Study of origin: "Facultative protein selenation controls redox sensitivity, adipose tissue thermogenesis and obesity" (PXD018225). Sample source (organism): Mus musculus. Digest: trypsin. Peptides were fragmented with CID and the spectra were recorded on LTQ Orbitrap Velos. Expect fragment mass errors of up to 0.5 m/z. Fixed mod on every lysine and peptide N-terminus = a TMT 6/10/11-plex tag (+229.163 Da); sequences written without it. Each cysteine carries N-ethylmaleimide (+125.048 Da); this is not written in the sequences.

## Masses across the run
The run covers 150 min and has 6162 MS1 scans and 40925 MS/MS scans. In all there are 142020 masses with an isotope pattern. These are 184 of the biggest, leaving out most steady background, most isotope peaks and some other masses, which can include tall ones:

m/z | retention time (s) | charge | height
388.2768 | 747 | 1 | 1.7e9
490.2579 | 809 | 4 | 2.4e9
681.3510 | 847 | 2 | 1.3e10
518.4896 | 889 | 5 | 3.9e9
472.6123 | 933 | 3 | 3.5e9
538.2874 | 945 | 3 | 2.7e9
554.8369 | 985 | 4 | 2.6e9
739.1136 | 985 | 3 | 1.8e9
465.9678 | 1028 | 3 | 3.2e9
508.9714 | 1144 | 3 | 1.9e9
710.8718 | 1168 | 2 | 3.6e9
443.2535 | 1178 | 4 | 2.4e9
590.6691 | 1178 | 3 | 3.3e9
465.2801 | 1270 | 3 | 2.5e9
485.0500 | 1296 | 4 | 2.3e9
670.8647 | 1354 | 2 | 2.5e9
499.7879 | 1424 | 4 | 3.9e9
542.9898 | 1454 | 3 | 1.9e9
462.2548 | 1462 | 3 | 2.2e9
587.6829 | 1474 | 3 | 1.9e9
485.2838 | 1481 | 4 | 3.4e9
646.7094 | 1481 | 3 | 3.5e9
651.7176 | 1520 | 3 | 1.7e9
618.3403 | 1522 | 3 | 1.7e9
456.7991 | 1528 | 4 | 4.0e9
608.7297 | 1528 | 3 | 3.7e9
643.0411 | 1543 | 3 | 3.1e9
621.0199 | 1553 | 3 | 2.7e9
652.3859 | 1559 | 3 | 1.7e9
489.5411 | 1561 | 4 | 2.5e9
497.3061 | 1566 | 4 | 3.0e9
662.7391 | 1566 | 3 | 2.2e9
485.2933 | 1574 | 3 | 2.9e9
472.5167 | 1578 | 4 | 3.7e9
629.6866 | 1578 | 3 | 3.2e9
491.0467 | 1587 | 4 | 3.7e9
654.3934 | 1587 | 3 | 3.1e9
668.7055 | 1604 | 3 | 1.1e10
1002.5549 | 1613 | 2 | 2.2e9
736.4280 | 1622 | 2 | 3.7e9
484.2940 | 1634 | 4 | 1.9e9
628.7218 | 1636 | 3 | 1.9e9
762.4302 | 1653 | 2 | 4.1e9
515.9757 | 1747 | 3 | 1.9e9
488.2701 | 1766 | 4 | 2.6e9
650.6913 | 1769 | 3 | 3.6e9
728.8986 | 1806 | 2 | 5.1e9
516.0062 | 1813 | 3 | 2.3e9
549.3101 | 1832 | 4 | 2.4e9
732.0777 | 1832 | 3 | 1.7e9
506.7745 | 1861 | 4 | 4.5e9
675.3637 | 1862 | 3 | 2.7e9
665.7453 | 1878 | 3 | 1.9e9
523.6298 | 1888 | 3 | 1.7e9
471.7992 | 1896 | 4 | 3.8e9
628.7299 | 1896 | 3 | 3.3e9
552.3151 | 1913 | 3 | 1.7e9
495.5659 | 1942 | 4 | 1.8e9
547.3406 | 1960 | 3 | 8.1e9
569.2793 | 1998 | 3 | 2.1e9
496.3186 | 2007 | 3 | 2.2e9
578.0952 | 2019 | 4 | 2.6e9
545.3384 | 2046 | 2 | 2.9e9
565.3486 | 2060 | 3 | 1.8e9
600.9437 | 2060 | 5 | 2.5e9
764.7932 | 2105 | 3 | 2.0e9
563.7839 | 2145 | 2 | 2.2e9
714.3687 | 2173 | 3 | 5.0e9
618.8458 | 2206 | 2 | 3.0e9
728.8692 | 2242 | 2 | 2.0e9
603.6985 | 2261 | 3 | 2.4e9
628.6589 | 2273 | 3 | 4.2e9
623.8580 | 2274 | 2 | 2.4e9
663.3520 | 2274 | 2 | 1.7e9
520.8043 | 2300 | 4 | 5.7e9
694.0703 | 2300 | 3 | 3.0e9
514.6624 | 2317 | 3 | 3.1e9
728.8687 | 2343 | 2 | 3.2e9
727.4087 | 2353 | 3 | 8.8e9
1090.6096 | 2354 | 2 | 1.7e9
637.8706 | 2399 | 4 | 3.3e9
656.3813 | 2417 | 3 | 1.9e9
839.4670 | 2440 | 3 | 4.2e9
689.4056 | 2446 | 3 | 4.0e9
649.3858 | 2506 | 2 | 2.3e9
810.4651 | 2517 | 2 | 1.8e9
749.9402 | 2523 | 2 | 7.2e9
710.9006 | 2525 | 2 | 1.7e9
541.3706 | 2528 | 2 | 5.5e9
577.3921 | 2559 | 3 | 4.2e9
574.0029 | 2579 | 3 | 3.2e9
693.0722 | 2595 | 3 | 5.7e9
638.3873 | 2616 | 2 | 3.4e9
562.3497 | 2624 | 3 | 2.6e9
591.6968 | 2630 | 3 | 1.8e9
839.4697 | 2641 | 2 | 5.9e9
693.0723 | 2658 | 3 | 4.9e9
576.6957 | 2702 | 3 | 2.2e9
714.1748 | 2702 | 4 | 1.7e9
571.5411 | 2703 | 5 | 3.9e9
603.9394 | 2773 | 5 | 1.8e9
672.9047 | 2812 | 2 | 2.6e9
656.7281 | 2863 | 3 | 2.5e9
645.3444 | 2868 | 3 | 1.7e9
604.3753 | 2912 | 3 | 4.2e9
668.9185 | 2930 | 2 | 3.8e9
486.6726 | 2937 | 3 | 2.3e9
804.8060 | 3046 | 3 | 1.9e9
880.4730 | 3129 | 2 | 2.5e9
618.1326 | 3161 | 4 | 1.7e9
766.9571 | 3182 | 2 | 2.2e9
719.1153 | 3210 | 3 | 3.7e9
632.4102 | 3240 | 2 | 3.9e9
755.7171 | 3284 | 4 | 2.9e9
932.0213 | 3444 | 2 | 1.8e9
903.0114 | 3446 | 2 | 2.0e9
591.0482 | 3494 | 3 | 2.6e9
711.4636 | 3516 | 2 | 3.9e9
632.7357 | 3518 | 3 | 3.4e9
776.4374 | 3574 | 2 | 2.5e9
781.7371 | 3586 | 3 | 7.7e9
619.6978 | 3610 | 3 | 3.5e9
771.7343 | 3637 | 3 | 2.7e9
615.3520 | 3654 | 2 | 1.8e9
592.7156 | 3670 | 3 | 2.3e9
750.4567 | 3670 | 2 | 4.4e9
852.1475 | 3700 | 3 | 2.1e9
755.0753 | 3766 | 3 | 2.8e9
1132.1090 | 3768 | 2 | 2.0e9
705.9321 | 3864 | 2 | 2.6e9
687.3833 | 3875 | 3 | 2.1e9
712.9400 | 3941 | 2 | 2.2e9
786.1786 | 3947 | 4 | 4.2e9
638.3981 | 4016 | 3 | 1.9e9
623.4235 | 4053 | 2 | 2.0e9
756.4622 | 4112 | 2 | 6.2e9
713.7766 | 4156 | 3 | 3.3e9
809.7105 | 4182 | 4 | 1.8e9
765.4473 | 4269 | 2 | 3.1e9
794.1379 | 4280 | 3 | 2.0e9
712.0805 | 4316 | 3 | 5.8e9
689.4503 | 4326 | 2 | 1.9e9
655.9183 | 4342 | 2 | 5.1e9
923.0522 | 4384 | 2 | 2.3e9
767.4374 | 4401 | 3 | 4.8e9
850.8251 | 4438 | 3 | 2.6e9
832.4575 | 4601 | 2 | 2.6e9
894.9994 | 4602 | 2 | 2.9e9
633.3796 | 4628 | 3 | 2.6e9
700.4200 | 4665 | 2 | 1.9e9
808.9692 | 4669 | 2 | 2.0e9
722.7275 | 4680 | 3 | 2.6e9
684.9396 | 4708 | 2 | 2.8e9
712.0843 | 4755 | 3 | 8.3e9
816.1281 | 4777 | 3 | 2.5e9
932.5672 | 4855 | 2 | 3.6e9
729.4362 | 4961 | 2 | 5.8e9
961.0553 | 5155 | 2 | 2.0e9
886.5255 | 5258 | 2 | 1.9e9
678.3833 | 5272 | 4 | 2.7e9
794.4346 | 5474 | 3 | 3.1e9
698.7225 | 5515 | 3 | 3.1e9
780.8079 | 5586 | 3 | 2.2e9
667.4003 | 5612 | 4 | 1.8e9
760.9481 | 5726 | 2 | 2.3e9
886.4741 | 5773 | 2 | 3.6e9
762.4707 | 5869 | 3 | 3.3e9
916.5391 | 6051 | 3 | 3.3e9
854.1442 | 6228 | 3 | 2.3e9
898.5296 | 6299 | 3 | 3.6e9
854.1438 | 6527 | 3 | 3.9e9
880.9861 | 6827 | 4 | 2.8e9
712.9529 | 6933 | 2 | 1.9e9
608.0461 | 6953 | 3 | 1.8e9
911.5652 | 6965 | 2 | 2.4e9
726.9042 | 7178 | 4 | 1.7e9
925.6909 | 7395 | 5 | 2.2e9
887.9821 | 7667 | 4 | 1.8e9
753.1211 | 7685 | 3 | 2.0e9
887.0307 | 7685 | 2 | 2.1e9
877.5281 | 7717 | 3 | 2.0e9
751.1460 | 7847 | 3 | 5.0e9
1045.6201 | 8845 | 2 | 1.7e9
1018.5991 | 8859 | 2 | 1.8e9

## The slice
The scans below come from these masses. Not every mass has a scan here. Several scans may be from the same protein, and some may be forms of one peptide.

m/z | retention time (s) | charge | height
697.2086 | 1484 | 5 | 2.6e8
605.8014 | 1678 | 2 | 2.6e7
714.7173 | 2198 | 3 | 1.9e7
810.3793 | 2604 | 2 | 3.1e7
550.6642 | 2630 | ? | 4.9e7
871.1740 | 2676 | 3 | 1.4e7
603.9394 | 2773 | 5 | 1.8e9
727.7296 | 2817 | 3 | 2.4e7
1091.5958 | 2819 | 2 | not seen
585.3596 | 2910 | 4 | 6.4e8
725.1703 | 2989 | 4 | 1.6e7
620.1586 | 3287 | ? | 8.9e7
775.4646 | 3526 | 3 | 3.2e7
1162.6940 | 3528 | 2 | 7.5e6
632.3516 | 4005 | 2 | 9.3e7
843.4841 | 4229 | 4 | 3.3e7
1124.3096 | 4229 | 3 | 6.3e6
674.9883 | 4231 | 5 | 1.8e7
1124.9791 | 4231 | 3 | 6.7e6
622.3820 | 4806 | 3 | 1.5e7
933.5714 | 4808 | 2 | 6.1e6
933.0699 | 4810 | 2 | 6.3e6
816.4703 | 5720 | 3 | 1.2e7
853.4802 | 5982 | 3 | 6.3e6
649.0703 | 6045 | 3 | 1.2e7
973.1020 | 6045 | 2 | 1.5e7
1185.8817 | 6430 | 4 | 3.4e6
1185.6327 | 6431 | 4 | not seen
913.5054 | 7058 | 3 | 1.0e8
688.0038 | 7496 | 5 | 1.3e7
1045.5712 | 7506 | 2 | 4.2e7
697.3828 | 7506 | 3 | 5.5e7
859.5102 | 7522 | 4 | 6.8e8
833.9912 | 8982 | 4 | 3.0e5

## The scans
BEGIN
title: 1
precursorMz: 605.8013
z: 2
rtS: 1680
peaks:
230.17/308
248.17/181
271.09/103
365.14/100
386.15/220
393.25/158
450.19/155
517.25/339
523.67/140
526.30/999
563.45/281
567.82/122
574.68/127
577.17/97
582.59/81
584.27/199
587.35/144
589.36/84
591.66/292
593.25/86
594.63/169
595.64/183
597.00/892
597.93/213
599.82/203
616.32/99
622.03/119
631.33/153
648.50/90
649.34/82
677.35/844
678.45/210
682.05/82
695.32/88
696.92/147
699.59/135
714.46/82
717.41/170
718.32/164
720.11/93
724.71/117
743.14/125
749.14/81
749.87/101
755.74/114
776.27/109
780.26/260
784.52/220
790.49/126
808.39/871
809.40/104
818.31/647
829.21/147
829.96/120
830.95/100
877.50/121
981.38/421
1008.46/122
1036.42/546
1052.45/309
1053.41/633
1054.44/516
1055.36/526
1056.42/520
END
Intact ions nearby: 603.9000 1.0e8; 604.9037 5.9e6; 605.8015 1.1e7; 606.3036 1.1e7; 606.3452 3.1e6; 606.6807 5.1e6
Peptide: YGLNMCR
Probability correct: 0.99
Assignments:
365.14  a1
386.15  y2-NH3
393.25  b1
450.19  b2
563.45  b3
597.00  p-H2O 2+
677.35  b4
678.45  b4 M+1
808.39  b5
809.40  b5 M+1
818.31  y6
1036.42  b6

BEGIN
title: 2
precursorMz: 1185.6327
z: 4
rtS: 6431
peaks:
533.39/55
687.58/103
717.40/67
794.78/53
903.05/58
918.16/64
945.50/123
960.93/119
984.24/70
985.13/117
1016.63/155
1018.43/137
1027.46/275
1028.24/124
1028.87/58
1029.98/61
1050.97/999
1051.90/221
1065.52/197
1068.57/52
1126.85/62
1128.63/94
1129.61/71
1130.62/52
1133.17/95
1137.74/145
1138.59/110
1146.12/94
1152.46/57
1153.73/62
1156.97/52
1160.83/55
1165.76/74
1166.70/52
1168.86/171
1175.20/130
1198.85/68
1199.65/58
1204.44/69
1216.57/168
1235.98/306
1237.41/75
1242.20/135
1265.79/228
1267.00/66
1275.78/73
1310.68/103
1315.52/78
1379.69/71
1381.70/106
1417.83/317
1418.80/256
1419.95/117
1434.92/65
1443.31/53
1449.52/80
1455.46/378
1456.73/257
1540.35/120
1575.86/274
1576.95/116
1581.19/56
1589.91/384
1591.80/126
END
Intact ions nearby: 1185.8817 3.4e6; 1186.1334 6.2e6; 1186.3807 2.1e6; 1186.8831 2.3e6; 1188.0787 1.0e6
Peptide: TSDSKEEIKEPESFNAAAQEAEAPYISIACDLIK
Probability correct: 0.99
Assignments:
533.39  b3
717.40  y4
918.16  b10 2+
945.50  y5
1016.63  y6
1027.46  b22 3+
1050.97  b23 3+
1137.74  b25 3+
1216.57  y8
1242.20  b28 3+
1265.79  b29 3+
1417.83  b32 3+
1455.46  b33 3+
1540.35  b22 2+
1575.86  b23 2+
1589.91  y11

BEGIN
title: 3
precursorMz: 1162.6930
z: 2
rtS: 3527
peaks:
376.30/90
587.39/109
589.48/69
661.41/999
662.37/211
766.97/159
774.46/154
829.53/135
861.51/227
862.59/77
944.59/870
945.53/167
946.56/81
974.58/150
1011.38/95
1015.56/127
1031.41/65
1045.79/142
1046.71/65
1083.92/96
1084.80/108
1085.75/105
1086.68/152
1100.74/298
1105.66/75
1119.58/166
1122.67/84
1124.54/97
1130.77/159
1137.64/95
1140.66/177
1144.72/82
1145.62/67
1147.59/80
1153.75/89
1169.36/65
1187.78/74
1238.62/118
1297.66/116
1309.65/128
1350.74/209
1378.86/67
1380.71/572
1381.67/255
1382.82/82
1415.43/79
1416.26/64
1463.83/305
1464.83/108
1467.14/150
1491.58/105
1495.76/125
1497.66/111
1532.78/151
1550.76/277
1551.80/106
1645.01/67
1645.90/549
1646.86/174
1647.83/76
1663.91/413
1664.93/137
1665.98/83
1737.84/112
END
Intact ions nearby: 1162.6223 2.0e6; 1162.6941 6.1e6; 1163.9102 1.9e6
Peptide: KLEDAATYLSLPSTK
Probability correct: 0.99
Assignments:
376.30  y1
587.39  b1
661.41  y4
662.37  y4 M+1
774.46  y5
829.53  b3
861.51  y6
862.59  y6 M+1
944.59  b4
945.53  b4 M+1
974.58  y7
1015.56  b5
1086.68  b6
1137.64  y8
1153.75  p-H2O 2+
1187.78  b7
1238.62  y9
1309.65  y10
1350.74  b8
1380.71  y11
1381.67  y11 M+1
1463.83  b9
1464.83  b9 M+1
1495.76  y12
1532.78  b10-H2O
1550.76  b10
1551.80  b10 M+1
1645.90  b11-H2O
1646.86  b11-H2O M+1
1663.91  b11
1664.93  b11 M+1
1737.84  y14

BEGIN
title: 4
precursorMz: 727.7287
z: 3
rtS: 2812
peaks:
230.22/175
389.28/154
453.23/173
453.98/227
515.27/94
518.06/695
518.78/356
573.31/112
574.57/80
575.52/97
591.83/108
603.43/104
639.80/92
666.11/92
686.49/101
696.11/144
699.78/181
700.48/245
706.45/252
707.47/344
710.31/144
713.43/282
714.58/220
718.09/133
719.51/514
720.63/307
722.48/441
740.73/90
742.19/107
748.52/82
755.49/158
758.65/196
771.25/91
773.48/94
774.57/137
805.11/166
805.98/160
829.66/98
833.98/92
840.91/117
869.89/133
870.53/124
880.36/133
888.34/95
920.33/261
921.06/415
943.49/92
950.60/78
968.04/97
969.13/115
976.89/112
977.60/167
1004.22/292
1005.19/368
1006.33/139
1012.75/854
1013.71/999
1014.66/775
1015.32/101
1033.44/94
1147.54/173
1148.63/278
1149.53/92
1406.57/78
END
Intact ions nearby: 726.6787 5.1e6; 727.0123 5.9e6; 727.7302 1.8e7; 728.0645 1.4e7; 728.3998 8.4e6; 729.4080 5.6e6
Peptide: LTELSMQDEELMKR
Probability correct: 0.99
Assignments:
453.23  y5 2+ or b6 2+
515.27  y2-NH3
518.06  y6 2+
573.31  b3
575.52  y7 2+
639.80  y8 2+
686.49  b4
748.52  y10 2+
755.49  b5-H2O
773.48  b5
805.11  y11 2+
869.89  y12 2+
920.33  y13 2+
1004.22  b13 2+
1147.54  b8

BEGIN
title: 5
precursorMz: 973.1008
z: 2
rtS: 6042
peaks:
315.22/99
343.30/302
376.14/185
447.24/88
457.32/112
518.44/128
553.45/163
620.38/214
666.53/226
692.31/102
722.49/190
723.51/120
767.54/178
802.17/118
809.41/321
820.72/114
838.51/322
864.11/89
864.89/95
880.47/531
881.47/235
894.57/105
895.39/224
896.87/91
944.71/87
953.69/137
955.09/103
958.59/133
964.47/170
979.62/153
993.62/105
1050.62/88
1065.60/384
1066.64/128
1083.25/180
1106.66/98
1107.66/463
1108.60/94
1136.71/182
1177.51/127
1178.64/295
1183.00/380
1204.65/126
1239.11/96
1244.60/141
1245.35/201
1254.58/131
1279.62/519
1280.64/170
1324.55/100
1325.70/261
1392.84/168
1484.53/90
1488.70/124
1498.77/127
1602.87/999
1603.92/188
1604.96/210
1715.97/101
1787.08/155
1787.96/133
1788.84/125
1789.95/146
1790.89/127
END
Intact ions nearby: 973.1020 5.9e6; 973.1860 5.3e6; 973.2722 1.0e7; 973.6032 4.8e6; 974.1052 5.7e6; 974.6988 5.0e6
Peptide: LPLLTAGAVASGFAAK
Probability correct: 0.99
Assignments:
315.22  a1
343.30  b1
376.14  y1
447.24  y2
518.44  y3
553.45  b3
666.53  b4
722.49  y5
767.54  b5
802.17  y15 2+
809.41  y6
838.51  b6
880.47  y7
881.47  y7 M+1
895.39  b7
979.62  y8
1050.62  y9
1065.60  b9
1066.64  b9 M+1
1107.66  y10
1108.60  y10 M+1
1136.71  b10
1178.64  y11
1279.62  y12
1392.84  y13
1498.77  b14
1602.87  y15
1603.92  y15 M+1

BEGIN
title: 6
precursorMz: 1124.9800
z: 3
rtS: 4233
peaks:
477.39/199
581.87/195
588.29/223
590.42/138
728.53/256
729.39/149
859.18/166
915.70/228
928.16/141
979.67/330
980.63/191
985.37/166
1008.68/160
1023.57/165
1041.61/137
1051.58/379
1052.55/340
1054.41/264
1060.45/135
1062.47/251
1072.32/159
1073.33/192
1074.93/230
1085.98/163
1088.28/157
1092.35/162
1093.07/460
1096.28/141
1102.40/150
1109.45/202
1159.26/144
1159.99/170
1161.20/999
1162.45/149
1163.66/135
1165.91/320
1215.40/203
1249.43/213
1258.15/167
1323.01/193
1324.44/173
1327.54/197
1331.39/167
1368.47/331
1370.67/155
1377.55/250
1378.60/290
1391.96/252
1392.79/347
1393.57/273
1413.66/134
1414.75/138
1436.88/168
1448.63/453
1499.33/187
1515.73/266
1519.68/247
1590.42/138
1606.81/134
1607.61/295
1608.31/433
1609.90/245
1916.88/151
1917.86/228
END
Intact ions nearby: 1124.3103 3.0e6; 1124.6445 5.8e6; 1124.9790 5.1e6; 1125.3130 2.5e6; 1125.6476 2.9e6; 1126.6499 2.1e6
Peptide: LSASPQEVGKPYLESFQ(deam)PNLHITK via the M+1 peak
Probability correct: 0.50
Also possible: LSASPQEVGKPYLESFQPNLHITK via the M+2 peak - 0.25; LSASPQEVGKPYLESFQPN(deam)LHITK via the M+1 peak - 0.05
A deamidated peptide is hard to tell from a heavier isotope of the unmodified one.
Assignments (top candidate):
477.39  y2
588.29  b4
590.42  y3
728.53  b10 2+
979.67  b14 2+
1023.57  b8-H2O or b15 2+
1041.61  b8
1051.58  y7
1161.20  b17 2+
1165.91  y16 2+
1327.54  y9
1391.96  b21 2+
1392.79  y20 2+
1414.75  y10
1448.63  b22 2+
1515.73  y23 2+
1916.88  y14

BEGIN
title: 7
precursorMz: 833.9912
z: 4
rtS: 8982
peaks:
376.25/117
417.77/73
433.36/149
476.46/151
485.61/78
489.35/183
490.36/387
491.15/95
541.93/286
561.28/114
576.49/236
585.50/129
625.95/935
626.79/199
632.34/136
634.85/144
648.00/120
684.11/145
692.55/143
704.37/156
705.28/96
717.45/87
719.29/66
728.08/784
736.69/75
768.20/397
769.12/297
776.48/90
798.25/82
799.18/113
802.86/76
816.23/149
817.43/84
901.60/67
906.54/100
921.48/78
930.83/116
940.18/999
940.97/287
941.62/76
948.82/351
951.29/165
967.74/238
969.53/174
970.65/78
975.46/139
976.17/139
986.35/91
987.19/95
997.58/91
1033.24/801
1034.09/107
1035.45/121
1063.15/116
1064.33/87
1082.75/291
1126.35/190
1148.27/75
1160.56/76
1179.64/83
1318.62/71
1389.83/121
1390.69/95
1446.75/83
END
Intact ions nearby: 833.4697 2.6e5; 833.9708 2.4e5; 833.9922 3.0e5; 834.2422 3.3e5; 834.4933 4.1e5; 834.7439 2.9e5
Peptide: LPDLTTVISVDAPLPGTLLLDDIVAAGGK
Probability correct: 0.90
Assignments:
376.25  y1
433.36  y2
490.36  y3
561.28  y4
632.34  y5
728.08  b12 2+
940.18  y17 2+
969.53  b7
970.65  b7 M+1
1033.24  y19 2+
1082.75  b8 or y20 2+
1126.35  y21 2+
1389.83  y26 2+

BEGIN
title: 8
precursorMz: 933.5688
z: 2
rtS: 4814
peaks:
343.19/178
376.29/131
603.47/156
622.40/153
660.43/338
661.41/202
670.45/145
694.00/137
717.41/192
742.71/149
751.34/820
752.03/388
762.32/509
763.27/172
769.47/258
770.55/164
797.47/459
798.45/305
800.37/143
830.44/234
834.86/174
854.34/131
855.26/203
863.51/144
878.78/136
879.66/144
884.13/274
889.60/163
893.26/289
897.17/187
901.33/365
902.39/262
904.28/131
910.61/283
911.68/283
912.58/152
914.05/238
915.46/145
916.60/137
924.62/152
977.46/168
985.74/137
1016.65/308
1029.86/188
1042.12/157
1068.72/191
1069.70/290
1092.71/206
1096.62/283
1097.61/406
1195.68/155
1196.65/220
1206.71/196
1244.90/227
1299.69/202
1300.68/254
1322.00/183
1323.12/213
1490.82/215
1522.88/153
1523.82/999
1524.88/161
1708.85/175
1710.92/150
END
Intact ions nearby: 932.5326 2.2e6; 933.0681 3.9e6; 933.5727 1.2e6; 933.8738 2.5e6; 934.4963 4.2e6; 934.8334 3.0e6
Peptide: LPVMVWIHGGGLK via the M+1 peak
Probability correct: 0.99
Assignments:
343.19  b1
376.29  y1
603.47  y4
660.43  y5
670.45  b4
751.34  b5-H2O
762.32  y12 2+
769.47  b5
770.55  b5 M+1
797.47  y6
798.45  y6 M+1
910.61  y7
1068.72  b7
1096.62  y8
1195.68  y9
1522.88  y12

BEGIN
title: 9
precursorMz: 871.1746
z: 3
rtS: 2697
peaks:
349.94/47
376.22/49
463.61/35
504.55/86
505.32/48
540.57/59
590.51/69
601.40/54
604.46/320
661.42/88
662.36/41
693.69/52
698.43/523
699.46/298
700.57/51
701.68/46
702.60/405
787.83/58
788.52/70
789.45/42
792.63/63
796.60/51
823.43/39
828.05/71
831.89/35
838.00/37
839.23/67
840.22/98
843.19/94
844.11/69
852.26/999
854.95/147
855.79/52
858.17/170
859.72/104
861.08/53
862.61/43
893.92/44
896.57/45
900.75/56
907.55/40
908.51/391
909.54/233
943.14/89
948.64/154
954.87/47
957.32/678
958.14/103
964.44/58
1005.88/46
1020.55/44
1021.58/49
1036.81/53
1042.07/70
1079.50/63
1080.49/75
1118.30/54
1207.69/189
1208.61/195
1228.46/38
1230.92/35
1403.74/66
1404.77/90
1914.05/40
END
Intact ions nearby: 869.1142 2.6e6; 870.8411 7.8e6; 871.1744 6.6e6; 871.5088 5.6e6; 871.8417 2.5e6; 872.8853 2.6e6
Peptide: not identified

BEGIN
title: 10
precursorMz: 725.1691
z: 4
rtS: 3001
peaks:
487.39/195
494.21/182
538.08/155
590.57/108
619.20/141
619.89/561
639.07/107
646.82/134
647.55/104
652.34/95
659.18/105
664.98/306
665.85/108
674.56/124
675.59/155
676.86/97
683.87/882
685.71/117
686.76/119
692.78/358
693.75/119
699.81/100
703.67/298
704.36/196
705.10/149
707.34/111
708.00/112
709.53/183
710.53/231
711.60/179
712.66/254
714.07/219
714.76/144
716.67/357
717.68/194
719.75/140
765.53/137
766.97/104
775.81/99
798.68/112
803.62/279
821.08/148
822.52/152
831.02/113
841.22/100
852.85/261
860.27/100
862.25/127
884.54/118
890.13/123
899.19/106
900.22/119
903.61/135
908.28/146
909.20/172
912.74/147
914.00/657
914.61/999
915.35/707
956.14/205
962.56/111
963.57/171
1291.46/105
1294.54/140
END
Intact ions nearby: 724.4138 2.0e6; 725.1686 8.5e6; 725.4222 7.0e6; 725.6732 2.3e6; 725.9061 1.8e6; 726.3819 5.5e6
Peptide: LKSGETTTAEEIKAFCK
Probability correct: 0.99
Assignments:
487.39  b5 2+
538.08  b6 2+
590.57  y5 2+
639.07  b8 2+
674.56  b9 2+
692.78  b13 3+
716.67  b14 3+
803.62  b11 2+
822.52  y4
860.27  b12 2+
862.25  y10 2+
912.74  y11 2+

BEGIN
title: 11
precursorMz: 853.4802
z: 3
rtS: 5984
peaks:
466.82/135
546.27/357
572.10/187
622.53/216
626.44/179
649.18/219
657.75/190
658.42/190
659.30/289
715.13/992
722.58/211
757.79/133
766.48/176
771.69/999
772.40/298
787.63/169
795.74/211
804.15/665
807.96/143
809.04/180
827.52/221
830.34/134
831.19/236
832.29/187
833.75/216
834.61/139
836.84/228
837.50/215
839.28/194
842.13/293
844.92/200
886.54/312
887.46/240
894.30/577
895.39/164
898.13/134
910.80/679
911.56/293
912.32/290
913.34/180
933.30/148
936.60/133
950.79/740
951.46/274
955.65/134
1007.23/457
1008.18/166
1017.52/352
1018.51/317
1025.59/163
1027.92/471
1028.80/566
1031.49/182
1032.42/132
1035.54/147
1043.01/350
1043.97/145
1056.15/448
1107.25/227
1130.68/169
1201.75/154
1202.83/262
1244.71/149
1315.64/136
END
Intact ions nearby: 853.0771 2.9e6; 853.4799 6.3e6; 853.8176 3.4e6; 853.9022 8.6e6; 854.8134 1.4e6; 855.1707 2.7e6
Peptide: EKFS(-h2o)PLTANLMNLLAENGR
Probability correct: 0.50
Also possible: E(-h2o)KFSPLTANLMNLLAENGR - 0.35
The site of the modification is ambiguous.
Assignments (top candidate):
466.82  b4 2+
546.27  y5
572.10  b6 2+
622.53  b7 2+
659.30  y6
715.13  b9 2+
771.69  b10 2+
772.40  y7
886.54  y8
894.30  b12 2+
950.79  b13 2+
1007.23  b14 2+
1017.52  y9
1043.01  b15 2+
1107.25  b16 2+
1130.68  y10
1244.71  y11
1315.64  y12

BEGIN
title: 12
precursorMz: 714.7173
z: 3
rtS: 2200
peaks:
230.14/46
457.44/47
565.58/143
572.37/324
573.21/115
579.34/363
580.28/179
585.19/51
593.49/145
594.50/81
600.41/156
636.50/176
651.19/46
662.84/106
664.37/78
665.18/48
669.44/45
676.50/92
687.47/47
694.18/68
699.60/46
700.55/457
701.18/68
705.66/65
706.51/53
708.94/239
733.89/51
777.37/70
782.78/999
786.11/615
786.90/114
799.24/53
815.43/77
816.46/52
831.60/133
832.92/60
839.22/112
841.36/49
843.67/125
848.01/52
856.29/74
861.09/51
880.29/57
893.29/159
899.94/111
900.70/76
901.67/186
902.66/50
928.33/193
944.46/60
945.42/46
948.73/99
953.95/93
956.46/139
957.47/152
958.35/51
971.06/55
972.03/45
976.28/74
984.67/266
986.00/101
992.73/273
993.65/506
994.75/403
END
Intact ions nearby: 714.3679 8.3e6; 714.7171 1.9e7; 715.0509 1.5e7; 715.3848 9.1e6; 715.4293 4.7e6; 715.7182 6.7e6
Peptide: QVDNEEKFDFSGLR
Probability correct: 0.99
Assignments:
457.44  b2
572.37  b3
573.21  b3 M+1
579.34  y5
580.28  y5 M+1
664.37  y9 2+
669.44  b4-NH3
708.94  p-H2O 3+
782.78  b9 2+
786.11  y11 2+
815.43  b5
816.46  b5 M+1
841.36  y7
843.67  y12 2+
893.29  y13 2+
899.94  b11 2+
928.33  b12 2+
944.46  b6
945.42  b6 M+1
984.67  b13 2+

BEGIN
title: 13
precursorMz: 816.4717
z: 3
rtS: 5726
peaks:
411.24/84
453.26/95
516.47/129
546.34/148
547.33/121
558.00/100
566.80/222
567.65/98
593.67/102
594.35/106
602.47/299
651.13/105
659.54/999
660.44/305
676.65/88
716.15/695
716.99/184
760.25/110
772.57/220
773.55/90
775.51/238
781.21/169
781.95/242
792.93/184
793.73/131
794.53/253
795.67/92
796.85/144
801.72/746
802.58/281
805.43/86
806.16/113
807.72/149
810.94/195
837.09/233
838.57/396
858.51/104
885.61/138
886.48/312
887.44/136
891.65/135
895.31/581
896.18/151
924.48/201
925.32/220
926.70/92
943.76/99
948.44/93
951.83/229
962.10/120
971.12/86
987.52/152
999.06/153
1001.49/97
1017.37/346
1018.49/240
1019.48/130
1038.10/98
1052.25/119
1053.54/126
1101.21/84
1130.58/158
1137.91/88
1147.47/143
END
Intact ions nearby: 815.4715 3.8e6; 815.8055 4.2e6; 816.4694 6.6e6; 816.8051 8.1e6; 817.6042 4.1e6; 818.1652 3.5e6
Peptide: KFSPLTANLMNLLAENGR
Probability correct: 0.99
Assignments:
411.24  b3 2+
516.47  b5 2+
546.34  y5
602.47  b7 2+
659.54  y6 or b8 2+
716.15  b9 2+
772.57  y7 or b10-H2O 2+
838.57  b11 2+
886.48  y8
887.44  y8 M+1
895.31  b12 2+
951.83  b13 2+
1017.37  y9
1018.49  y9 M+1
1130.58  y10

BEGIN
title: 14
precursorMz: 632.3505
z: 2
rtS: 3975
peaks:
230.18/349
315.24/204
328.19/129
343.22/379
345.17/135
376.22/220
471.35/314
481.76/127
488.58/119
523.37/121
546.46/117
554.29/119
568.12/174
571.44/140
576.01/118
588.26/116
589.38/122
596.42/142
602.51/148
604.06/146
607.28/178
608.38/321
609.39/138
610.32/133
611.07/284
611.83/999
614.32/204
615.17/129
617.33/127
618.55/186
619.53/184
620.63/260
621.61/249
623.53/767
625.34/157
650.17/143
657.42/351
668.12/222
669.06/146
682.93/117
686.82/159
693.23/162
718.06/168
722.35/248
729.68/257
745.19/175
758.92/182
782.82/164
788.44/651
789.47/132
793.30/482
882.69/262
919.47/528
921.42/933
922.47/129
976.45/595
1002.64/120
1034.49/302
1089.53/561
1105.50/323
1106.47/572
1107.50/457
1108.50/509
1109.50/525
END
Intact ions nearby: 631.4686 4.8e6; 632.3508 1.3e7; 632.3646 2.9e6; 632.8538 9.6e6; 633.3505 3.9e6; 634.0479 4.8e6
Peptide: LQWMMGLR
Probability correct: 0.99
Assignments:
315.24  a1
328.19  y3-NH3
343.22  b1
345.17  y3
471.35  b2
607.28  y5
623.53  p-H2O 2+
657.42  b3
788.44  b4
789.47  b4 M+1
793.30  y6
919.47  b5
921.42  y7
922.47  y7 M+1
976.45  b6
1089.53  b7

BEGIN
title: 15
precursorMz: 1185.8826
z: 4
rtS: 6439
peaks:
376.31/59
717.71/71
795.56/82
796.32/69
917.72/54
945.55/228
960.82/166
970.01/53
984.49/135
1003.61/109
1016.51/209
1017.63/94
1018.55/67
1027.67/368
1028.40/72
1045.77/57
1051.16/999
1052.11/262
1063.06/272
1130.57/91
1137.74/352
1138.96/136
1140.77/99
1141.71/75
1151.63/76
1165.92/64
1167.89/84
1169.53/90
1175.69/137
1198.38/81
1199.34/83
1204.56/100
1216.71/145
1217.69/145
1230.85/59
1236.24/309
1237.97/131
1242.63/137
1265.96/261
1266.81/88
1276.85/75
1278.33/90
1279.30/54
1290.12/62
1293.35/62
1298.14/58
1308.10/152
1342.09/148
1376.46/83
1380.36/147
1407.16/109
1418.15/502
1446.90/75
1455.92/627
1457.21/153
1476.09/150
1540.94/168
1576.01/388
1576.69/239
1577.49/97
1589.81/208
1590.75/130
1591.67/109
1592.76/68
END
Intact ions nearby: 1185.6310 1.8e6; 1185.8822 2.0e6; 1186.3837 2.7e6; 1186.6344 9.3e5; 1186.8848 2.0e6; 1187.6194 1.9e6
Peptide: TSDSKEEIKEPESFNAAAQEAEAPYISIACDLIK via the M+1 peak
Probability correct: 0.70
Also possible: TSDSKEEIKEPESFN(deam)AAAQEAEAPYISIACDLIK - 0.10
A deamidated peptide is hard to tell from a heavier isotope of the unmodified one.
Assignments (top candidate):
376.31  y1
717.71  y4
795.56  y11 2+
945.55  y5
960.82  b20 3+
984.49  b21 3+
1016.51  y6
1017.63  y6 M+1
1027.67  b22 3+
1051.16  b23 3+
1130.57  y18 2+
1137.74  b25 3+
1165.92  y19 2+
1204.56  b27 3+
1216.71  y8
1217.69  b7-H2O
1265.96  b29 3+
1380.36  b31 3+
1418.15  b32 3+
1476.09  b21 2+
1576.01  b23 2+
1589.81  y11
1590.75  y11 M+1

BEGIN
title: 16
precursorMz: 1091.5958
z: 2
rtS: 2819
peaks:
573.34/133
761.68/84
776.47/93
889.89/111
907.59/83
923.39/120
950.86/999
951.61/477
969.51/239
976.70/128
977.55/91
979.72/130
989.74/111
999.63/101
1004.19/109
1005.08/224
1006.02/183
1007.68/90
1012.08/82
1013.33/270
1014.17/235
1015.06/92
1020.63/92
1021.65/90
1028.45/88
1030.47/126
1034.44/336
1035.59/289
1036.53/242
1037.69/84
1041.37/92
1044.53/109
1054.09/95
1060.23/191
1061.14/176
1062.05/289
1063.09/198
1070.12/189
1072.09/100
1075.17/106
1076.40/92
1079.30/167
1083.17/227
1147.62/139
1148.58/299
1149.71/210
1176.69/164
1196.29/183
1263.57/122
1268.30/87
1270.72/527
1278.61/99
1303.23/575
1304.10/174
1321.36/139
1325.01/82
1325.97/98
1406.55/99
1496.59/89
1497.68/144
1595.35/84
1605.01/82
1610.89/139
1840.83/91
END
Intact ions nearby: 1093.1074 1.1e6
Peptide: LTELSMQDEELMKR via the M+1 peak
Probability correct: 0.35
Also possible: LTELSMQ(deam)DEELMKR - 0.05
A deamidated peptide is hard to tell from a heavier isotope of the unmodified one.
Assignments (top candidate):
573.34  b3
776.47  y4
1004.19  b13 2+
1034.44  y6
1147.62  b8

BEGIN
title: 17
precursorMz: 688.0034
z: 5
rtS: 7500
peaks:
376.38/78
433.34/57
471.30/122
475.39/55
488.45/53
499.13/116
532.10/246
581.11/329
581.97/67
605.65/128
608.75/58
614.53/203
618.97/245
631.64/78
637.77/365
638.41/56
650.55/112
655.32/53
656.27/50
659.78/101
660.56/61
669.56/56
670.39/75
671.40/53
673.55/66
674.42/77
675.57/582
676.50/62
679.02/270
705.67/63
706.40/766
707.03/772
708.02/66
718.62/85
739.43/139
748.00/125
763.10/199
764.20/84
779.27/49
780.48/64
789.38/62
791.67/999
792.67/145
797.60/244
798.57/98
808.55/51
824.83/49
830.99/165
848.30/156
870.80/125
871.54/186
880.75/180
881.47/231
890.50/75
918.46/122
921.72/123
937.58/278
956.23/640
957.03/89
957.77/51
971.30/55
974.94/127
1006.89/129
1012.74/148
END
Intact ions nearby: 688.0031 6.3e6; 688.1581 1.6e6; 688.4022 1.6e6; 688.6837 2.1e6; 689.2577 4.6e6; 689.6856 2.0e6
Peptide: HVNVEGFSQPVAVFLGIPFAKPPLGSLR via the M+1 peak
Probability correct: 0.99
Assignments:
433.34  b6 2+
614.53  b9 2+
706.40  y11 2+
739.43  y7
748.00  b12 2+
763.10  y12 2+
791.67  y13 2+
797.60  b13 2+
848.30  y14 2+ or b6-NH3
918.46  b15-H2O 2+
921.72  y15 2+
956.23  b16 2+
971.30  y16 2+
1006.89  y17 2+
1012.74  b17 2+

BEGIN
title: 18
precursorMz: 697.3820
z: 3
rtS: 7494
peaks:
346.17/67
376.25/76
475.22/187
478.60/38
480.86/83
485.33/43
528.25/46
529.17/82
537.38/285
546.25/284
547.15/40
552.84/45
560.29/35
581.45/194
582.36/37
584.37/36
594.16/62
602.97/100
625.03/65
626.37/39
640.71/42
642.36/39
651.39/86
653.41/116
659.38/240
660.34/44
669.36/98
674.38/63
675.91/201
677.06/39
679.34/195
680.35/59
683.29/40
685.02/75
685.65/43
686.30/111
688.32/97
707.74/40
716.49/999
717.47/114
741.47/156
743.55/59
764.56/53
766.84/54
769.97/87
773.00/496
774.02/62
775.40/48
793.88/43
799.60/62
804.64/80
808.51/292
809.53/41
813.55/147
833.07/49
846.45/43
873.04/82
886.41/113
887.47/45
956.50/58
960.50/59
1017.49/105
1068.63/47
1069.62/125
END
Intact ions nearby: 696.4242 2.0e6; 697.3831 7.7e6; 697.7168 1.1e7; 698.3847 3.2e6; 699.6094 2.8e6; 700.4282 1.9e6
Compared with scan 13, the neutral mass is about 357.27 Da lighter. The peaks in common include scan 13's y5, y8 and y9. Shifted by that mass, divided by the ion's charge: scan 13's b9 2+ to 537.38 (b8 2+ here), b12 2+ to 716.49 (b11 2+ here), b13 2+ to 773.00 (b12 2+ here).
Peptide: FSPLTANLMNLLAENGR
Probability correct: 0.99
Assignments:
346.17  y3
475.22  y4
480.86  b7 2+
537.38  b8 2+
546.25  y5
547.15  y5 M+1
602.97  b9 2+
642.36  y6-NH3
659.38  y6
660.34  y6 M+1
674.38  b4
716.49  b11 2+
773.00  b12 2+
775.40  b5
808.51  b13 2+
846.45  b6
873.04  b14 2+
886.41  y8
887.47  y8 M+1
960.50  b7
1017.49  y9

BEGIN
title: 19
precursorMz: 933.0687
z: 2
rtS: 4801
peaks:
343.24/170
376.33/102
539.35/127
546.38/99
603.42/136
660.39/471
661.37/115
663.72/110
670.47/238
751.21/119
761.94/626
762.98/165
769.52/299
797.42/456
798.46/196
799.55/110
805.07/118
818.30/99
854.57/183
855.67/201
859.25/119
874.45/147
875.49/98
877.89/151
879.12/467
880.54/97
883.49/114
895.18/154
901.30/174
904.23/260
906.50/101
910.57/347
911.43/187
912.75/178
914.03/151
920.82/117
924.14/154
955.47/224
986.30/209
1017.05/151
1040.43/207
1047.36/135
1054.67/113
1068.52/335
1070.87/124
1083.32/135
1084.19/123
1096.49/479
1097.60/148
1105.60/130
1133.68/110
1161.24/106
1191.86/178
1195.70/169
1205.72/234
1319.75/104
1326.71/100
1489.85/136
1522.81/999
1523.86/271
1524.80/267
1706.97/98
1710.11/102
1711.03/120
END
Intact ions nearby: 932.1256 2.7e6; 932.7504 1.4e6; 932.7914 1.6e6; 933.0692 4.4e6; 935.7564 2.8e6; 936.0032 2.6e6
Peptide: LPVMVWIHGGGLK
Probability correct: 0.99
Assignments:
343.24  b1
376.33  y1
539.35  b3
546.38  y3
603.42  y4
660.39  y5
661.37  y5 M+1
670.47  b4
761.94  y12 2+
769.52  b5
797.42  y6
798.46  y6 M+1
910.57  y7
911.43  y7 M+1
924.14  p-H2O 2+
955.47  b6
1068.52  b7
1096.49  y8
1097.60  y8 M+1
1195.70  y9
1205.72  b8
1319.75  b10
1326.71  y10
1489.85  b12
1522.81  y12
1523.86  y12 M+1

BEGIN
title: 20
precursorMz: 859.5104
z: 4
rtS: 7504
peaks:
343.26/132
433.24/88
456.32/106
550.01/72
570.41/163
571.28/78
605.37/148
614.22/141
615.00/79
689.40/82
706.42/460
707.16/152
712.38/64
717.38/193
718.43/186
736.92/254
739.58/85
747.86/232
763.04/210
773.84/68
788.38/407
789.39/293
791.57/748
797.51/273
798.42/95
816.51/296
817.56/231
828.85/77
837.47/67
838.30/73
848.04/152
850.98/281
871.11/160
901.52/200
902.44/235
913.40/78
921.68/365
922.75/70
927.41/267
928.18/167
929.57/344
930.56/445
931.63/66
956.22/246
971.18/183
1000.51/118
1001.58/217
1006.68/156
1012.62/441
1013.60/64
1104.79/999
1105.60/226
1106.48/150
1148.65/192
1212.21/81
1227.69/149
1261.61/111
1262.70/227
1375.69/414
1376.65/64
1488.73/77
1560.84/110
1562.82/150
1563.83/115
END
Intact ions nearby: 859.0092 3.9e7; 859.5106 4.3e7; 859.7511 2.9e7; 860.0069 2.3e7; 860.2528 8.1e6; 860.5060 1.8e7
Peptide: HVNVEGFSQPVAVFLGIPFAKPPLGSLR
Probability correct: 0.90
Assignments:
433.24  b6 2+
614.22  b9 2+
706.42  y11 2+
712.38  b11 2+
736.92  y19 3+
739.58  y7
747.86  b12 2+
763.04  y12 2+
791.57  y13 2+ or b5-NH3
797.51  b13 2+
837.47  a6
848.04  y14 2+
871.11  b14 2+
921.68  y15 2+
927.41  b15 2+
956.22  b16 2+
971.18  y16 2+
1006.68  y17 2+
1012.62  b7 or b17 2+
1104.79  y19 2+
1212.21  y21 2+
1227.69  b9

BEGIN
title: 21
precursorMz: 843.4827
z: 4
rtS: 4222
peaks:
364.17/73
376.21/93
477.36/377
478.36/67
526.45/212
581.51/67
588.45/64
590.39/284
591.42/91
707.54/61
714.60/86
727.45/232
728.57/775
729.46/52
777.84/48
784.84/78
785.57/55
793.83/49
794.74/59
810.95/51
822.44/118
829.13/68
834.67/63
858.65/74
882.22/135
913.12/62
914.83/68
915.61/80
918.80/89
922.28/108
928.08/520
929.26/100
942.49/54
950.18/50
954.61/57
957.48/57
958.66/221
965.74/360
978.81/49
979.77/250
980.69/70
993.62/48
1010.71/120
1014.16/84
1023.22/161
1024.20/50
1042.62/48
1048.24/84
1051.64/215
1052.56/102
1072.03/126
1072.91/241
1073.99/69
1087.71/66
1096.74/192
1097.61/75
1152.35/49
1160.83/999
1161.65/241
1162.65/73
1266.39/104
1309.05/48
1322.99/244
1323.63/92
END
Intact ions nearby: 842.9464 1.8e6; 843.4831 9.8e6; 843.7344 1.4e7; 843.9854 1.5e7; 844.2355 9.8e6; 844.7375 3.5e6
Peptide: LSASPQEVGKPYLESFQPNLHITK
Probability correct: 0.99
Assignments:
376.21  y1
477.36  y2
478.36  y2 M+1
526.45  y7 2+
588.45  b4
590.39  y3
591.42  y3 M+1
707.54  y10 2+
727.45  y4
728.57  b10 2+
822.44  y5-H2O
858.65  b12 2+
928.08  b21 3+
942.49  b7
954.61  y6
958.66  y14 2+
965.74  b22 3+
979.77  b14 2+
1014.16  b15-H2O 2+
1023.22  b15 2+
1051.64  y7
1052.56  y7 M+1
1087.71  b16-H2O 2+
1096.74  b16 2+
1160.83  b17 2+
1266.39  b19 2+
1322.99  b20 2+

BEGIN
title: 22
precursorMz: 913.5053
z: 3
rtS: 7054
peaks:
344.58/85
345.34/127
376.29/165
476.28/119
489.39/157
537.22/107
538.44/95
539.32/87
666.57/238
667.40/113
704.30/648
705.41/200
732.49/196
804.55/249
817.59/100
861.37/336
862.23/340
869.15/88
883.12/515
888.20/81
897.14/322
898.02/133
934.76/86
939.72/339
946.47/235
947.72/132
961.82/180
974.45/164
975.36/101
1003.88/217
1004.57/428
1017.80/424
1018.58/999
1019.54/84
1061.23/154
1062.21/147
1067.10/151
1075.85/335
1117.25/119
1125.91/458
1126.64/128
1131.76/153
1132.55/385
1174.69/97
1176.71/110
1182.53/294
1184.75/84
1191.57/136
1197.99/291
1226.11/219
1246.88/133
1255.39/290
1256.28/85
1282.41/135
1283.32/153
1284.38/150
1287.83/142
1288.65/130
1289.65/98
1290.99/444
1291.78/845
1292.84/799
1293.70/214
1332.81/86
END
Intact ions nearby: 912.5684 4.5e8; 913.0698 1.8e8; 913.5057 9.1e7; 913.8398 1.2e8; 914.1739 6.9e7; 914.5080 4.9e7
Peptide: DMIDLEANFEKIENELK
Probability correct: 0.99
Assignments:
345.34  b1
376.29  y1
476.28  b2
489.39  y2
666.57  y7 2+
704.30  b4 or b10 2+
732.49  y4
804.55  y9 2+
817.59  b5
861.37  y5
883.12  b11 2+
897.14  y11 2+
939.72  b12 2+
946.47  b6
961.82  y12 2+
974.45  y6
975.36  y6 M+1
1003.88  b13 2+
1018.58  y13 2+
1061.23  b14 2+
1075.85  y14 2+
1125.91  b15 2+
1132.55  y15 2+
1182.53  b16 2+
1197.99  y16 2+

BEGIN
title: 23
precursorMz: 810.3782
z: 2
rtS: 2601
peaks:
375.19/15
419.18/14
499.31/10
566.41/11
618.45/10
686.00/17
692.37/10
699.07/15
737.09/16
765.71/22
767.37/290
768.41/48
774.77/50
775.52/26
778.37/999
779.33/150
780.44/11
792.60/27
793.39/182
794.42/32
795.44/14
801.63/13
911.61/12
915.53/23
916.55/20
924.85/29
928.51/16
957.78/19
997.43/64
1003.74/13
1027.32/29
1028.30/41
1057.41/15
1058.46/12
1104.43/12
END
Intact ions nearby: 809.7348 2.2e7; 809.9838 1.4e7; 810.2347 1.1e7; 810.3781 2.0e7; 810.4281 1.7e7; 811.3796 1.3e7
Peptide: M(ox)GEEICACIR
Probability correct: 0.90
Assignments: no assignments

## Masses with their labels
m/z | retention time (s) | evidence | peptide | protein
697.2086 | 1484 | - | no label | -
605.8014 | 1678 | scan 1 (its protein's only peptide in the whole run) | YGLNMCR | Rps29 (rests on one peptide)
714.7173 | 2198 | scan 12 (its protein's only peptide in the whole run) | QVDNEEKFDFSGLR | Nckap1l (rests on one peptide)
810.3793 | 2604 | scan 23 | M(ox)GEEICACIR | Acsf2
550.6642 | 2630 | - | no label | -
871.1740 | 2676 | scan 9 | no label | -
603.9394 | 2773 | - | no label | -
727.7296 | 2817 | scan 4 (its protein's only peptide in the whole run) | LTELSMQDEELMKR | Timm10 (rests on one peptide)
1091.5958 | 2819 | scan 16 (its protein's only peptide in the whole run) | LTELSMQDEELMKR via the M+1 peak (only a guess) | Timm10, if the peptide is right (rests on one peptide)
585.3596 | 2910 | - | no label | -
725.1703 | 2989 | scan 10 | LKSGETTTAEEIKAFCK | Acsf2
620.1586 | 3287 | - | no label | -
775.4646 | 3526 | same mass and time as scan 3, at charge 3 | KLEDAATYLSLPSTK | Dock1
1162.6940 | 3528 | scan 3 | KLEDAATYLSLPSTK | Dock1
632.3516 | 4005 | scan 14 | LQWMMGLR | Pex13
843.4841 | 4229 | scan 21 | LSASPQEVGKPYLESFQPNLHITK | Rtn4
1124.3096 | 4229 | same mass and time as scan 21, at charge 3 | LSASPQEVGKPYLESFQPNLHITK | Rtn4
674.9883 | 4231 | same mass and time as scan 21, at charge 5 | LSASPQEVGKPYLESFQPNLHITK | Rtn4
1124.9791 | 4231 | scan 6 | LSASPQEVGKPYLESFQ(deam)PNLHITK via the M+1 peak (only a guess) | Rtn4, if the peptide is right
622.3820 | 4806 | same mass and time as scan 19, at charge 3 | LPVMVWIHGGGLK | Ces1f
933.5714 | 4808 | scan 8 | LPVMVWIHGGGLK via the M+1 peak | Ces1f
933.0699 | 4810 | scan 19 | LPVMVWIHGGGLK | Ces1f
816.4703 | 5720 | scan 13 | KFSPLTANLMNLLAENGR | Atp5po
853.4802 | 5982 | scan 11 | EKFS(-h2o)PLTANLMNLLAENGR (site uncertain) | Atp5po
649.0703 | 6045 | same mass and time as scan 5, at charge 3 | LPLLTAGAVASGFAAK | Npr2
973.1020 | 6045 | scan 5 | LPLLTAGAVASGFAAK | Npr2
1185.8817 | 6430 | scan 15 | TSDSKEEIKEPESFNAAAQEAEAPYISIACDLIK via the M+1 peak (uncertain) | Rtn4
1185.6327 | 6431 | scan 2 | TSDSKEEIKEPESFNAAAQEAEAPYISIACDLIK | Rtn4
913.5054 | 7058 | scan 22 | DMIDLEANFEKIENELK | Atp6v0a1
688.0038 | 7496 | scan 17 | HVNVEGFSQPVAVFLGIPFAKPPLGSLR via the M+1 peak | Ces1f
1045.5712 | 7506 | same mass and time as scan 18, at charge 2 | FSPLTANLMNLLAENGR | Atp5po
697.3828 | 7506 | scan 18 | FSPLTANLMNLLAENGR | Atp5po
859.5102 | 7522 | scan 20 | HVNVEGFSQPVAVFLGIPFAKPPLGSLR | Ces1f
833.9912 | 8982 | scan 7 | LPDLTTVISVDAPLPGTLLLDDIVAAGGK | Acsf2

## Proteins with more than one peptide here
- Scans 2, 15 and 21: 2 peptides of Reticulon-4 (Rtn4, Q99P72). These scans cover residues 648-681 and 765-788 of its 1162 residues. Scan 6 may belong here too.
- Scans 7, 10 and 23: 3 peptides of Medium-chain acyl-CoA ligase ACSF2, mitochondrial (Acsf2, Q8VCW8). These scans cover residues 210-238 and 548-574 of its 615 residues.
- Scans 8, 17, 19 and 20: 2 peptides of Carboxylesterase 1F (Ces1f, Q91WU0). These scans cover residues 37-64 and 133-145 of its 561 residues.
- Scans 11, 13 and 18: 3 peptides of ATP synthase peripheral stalk subunit OSCP, mitochondrial (Atp5po, Q9DB20). These scans cover residues 99-117 of its 213 residues.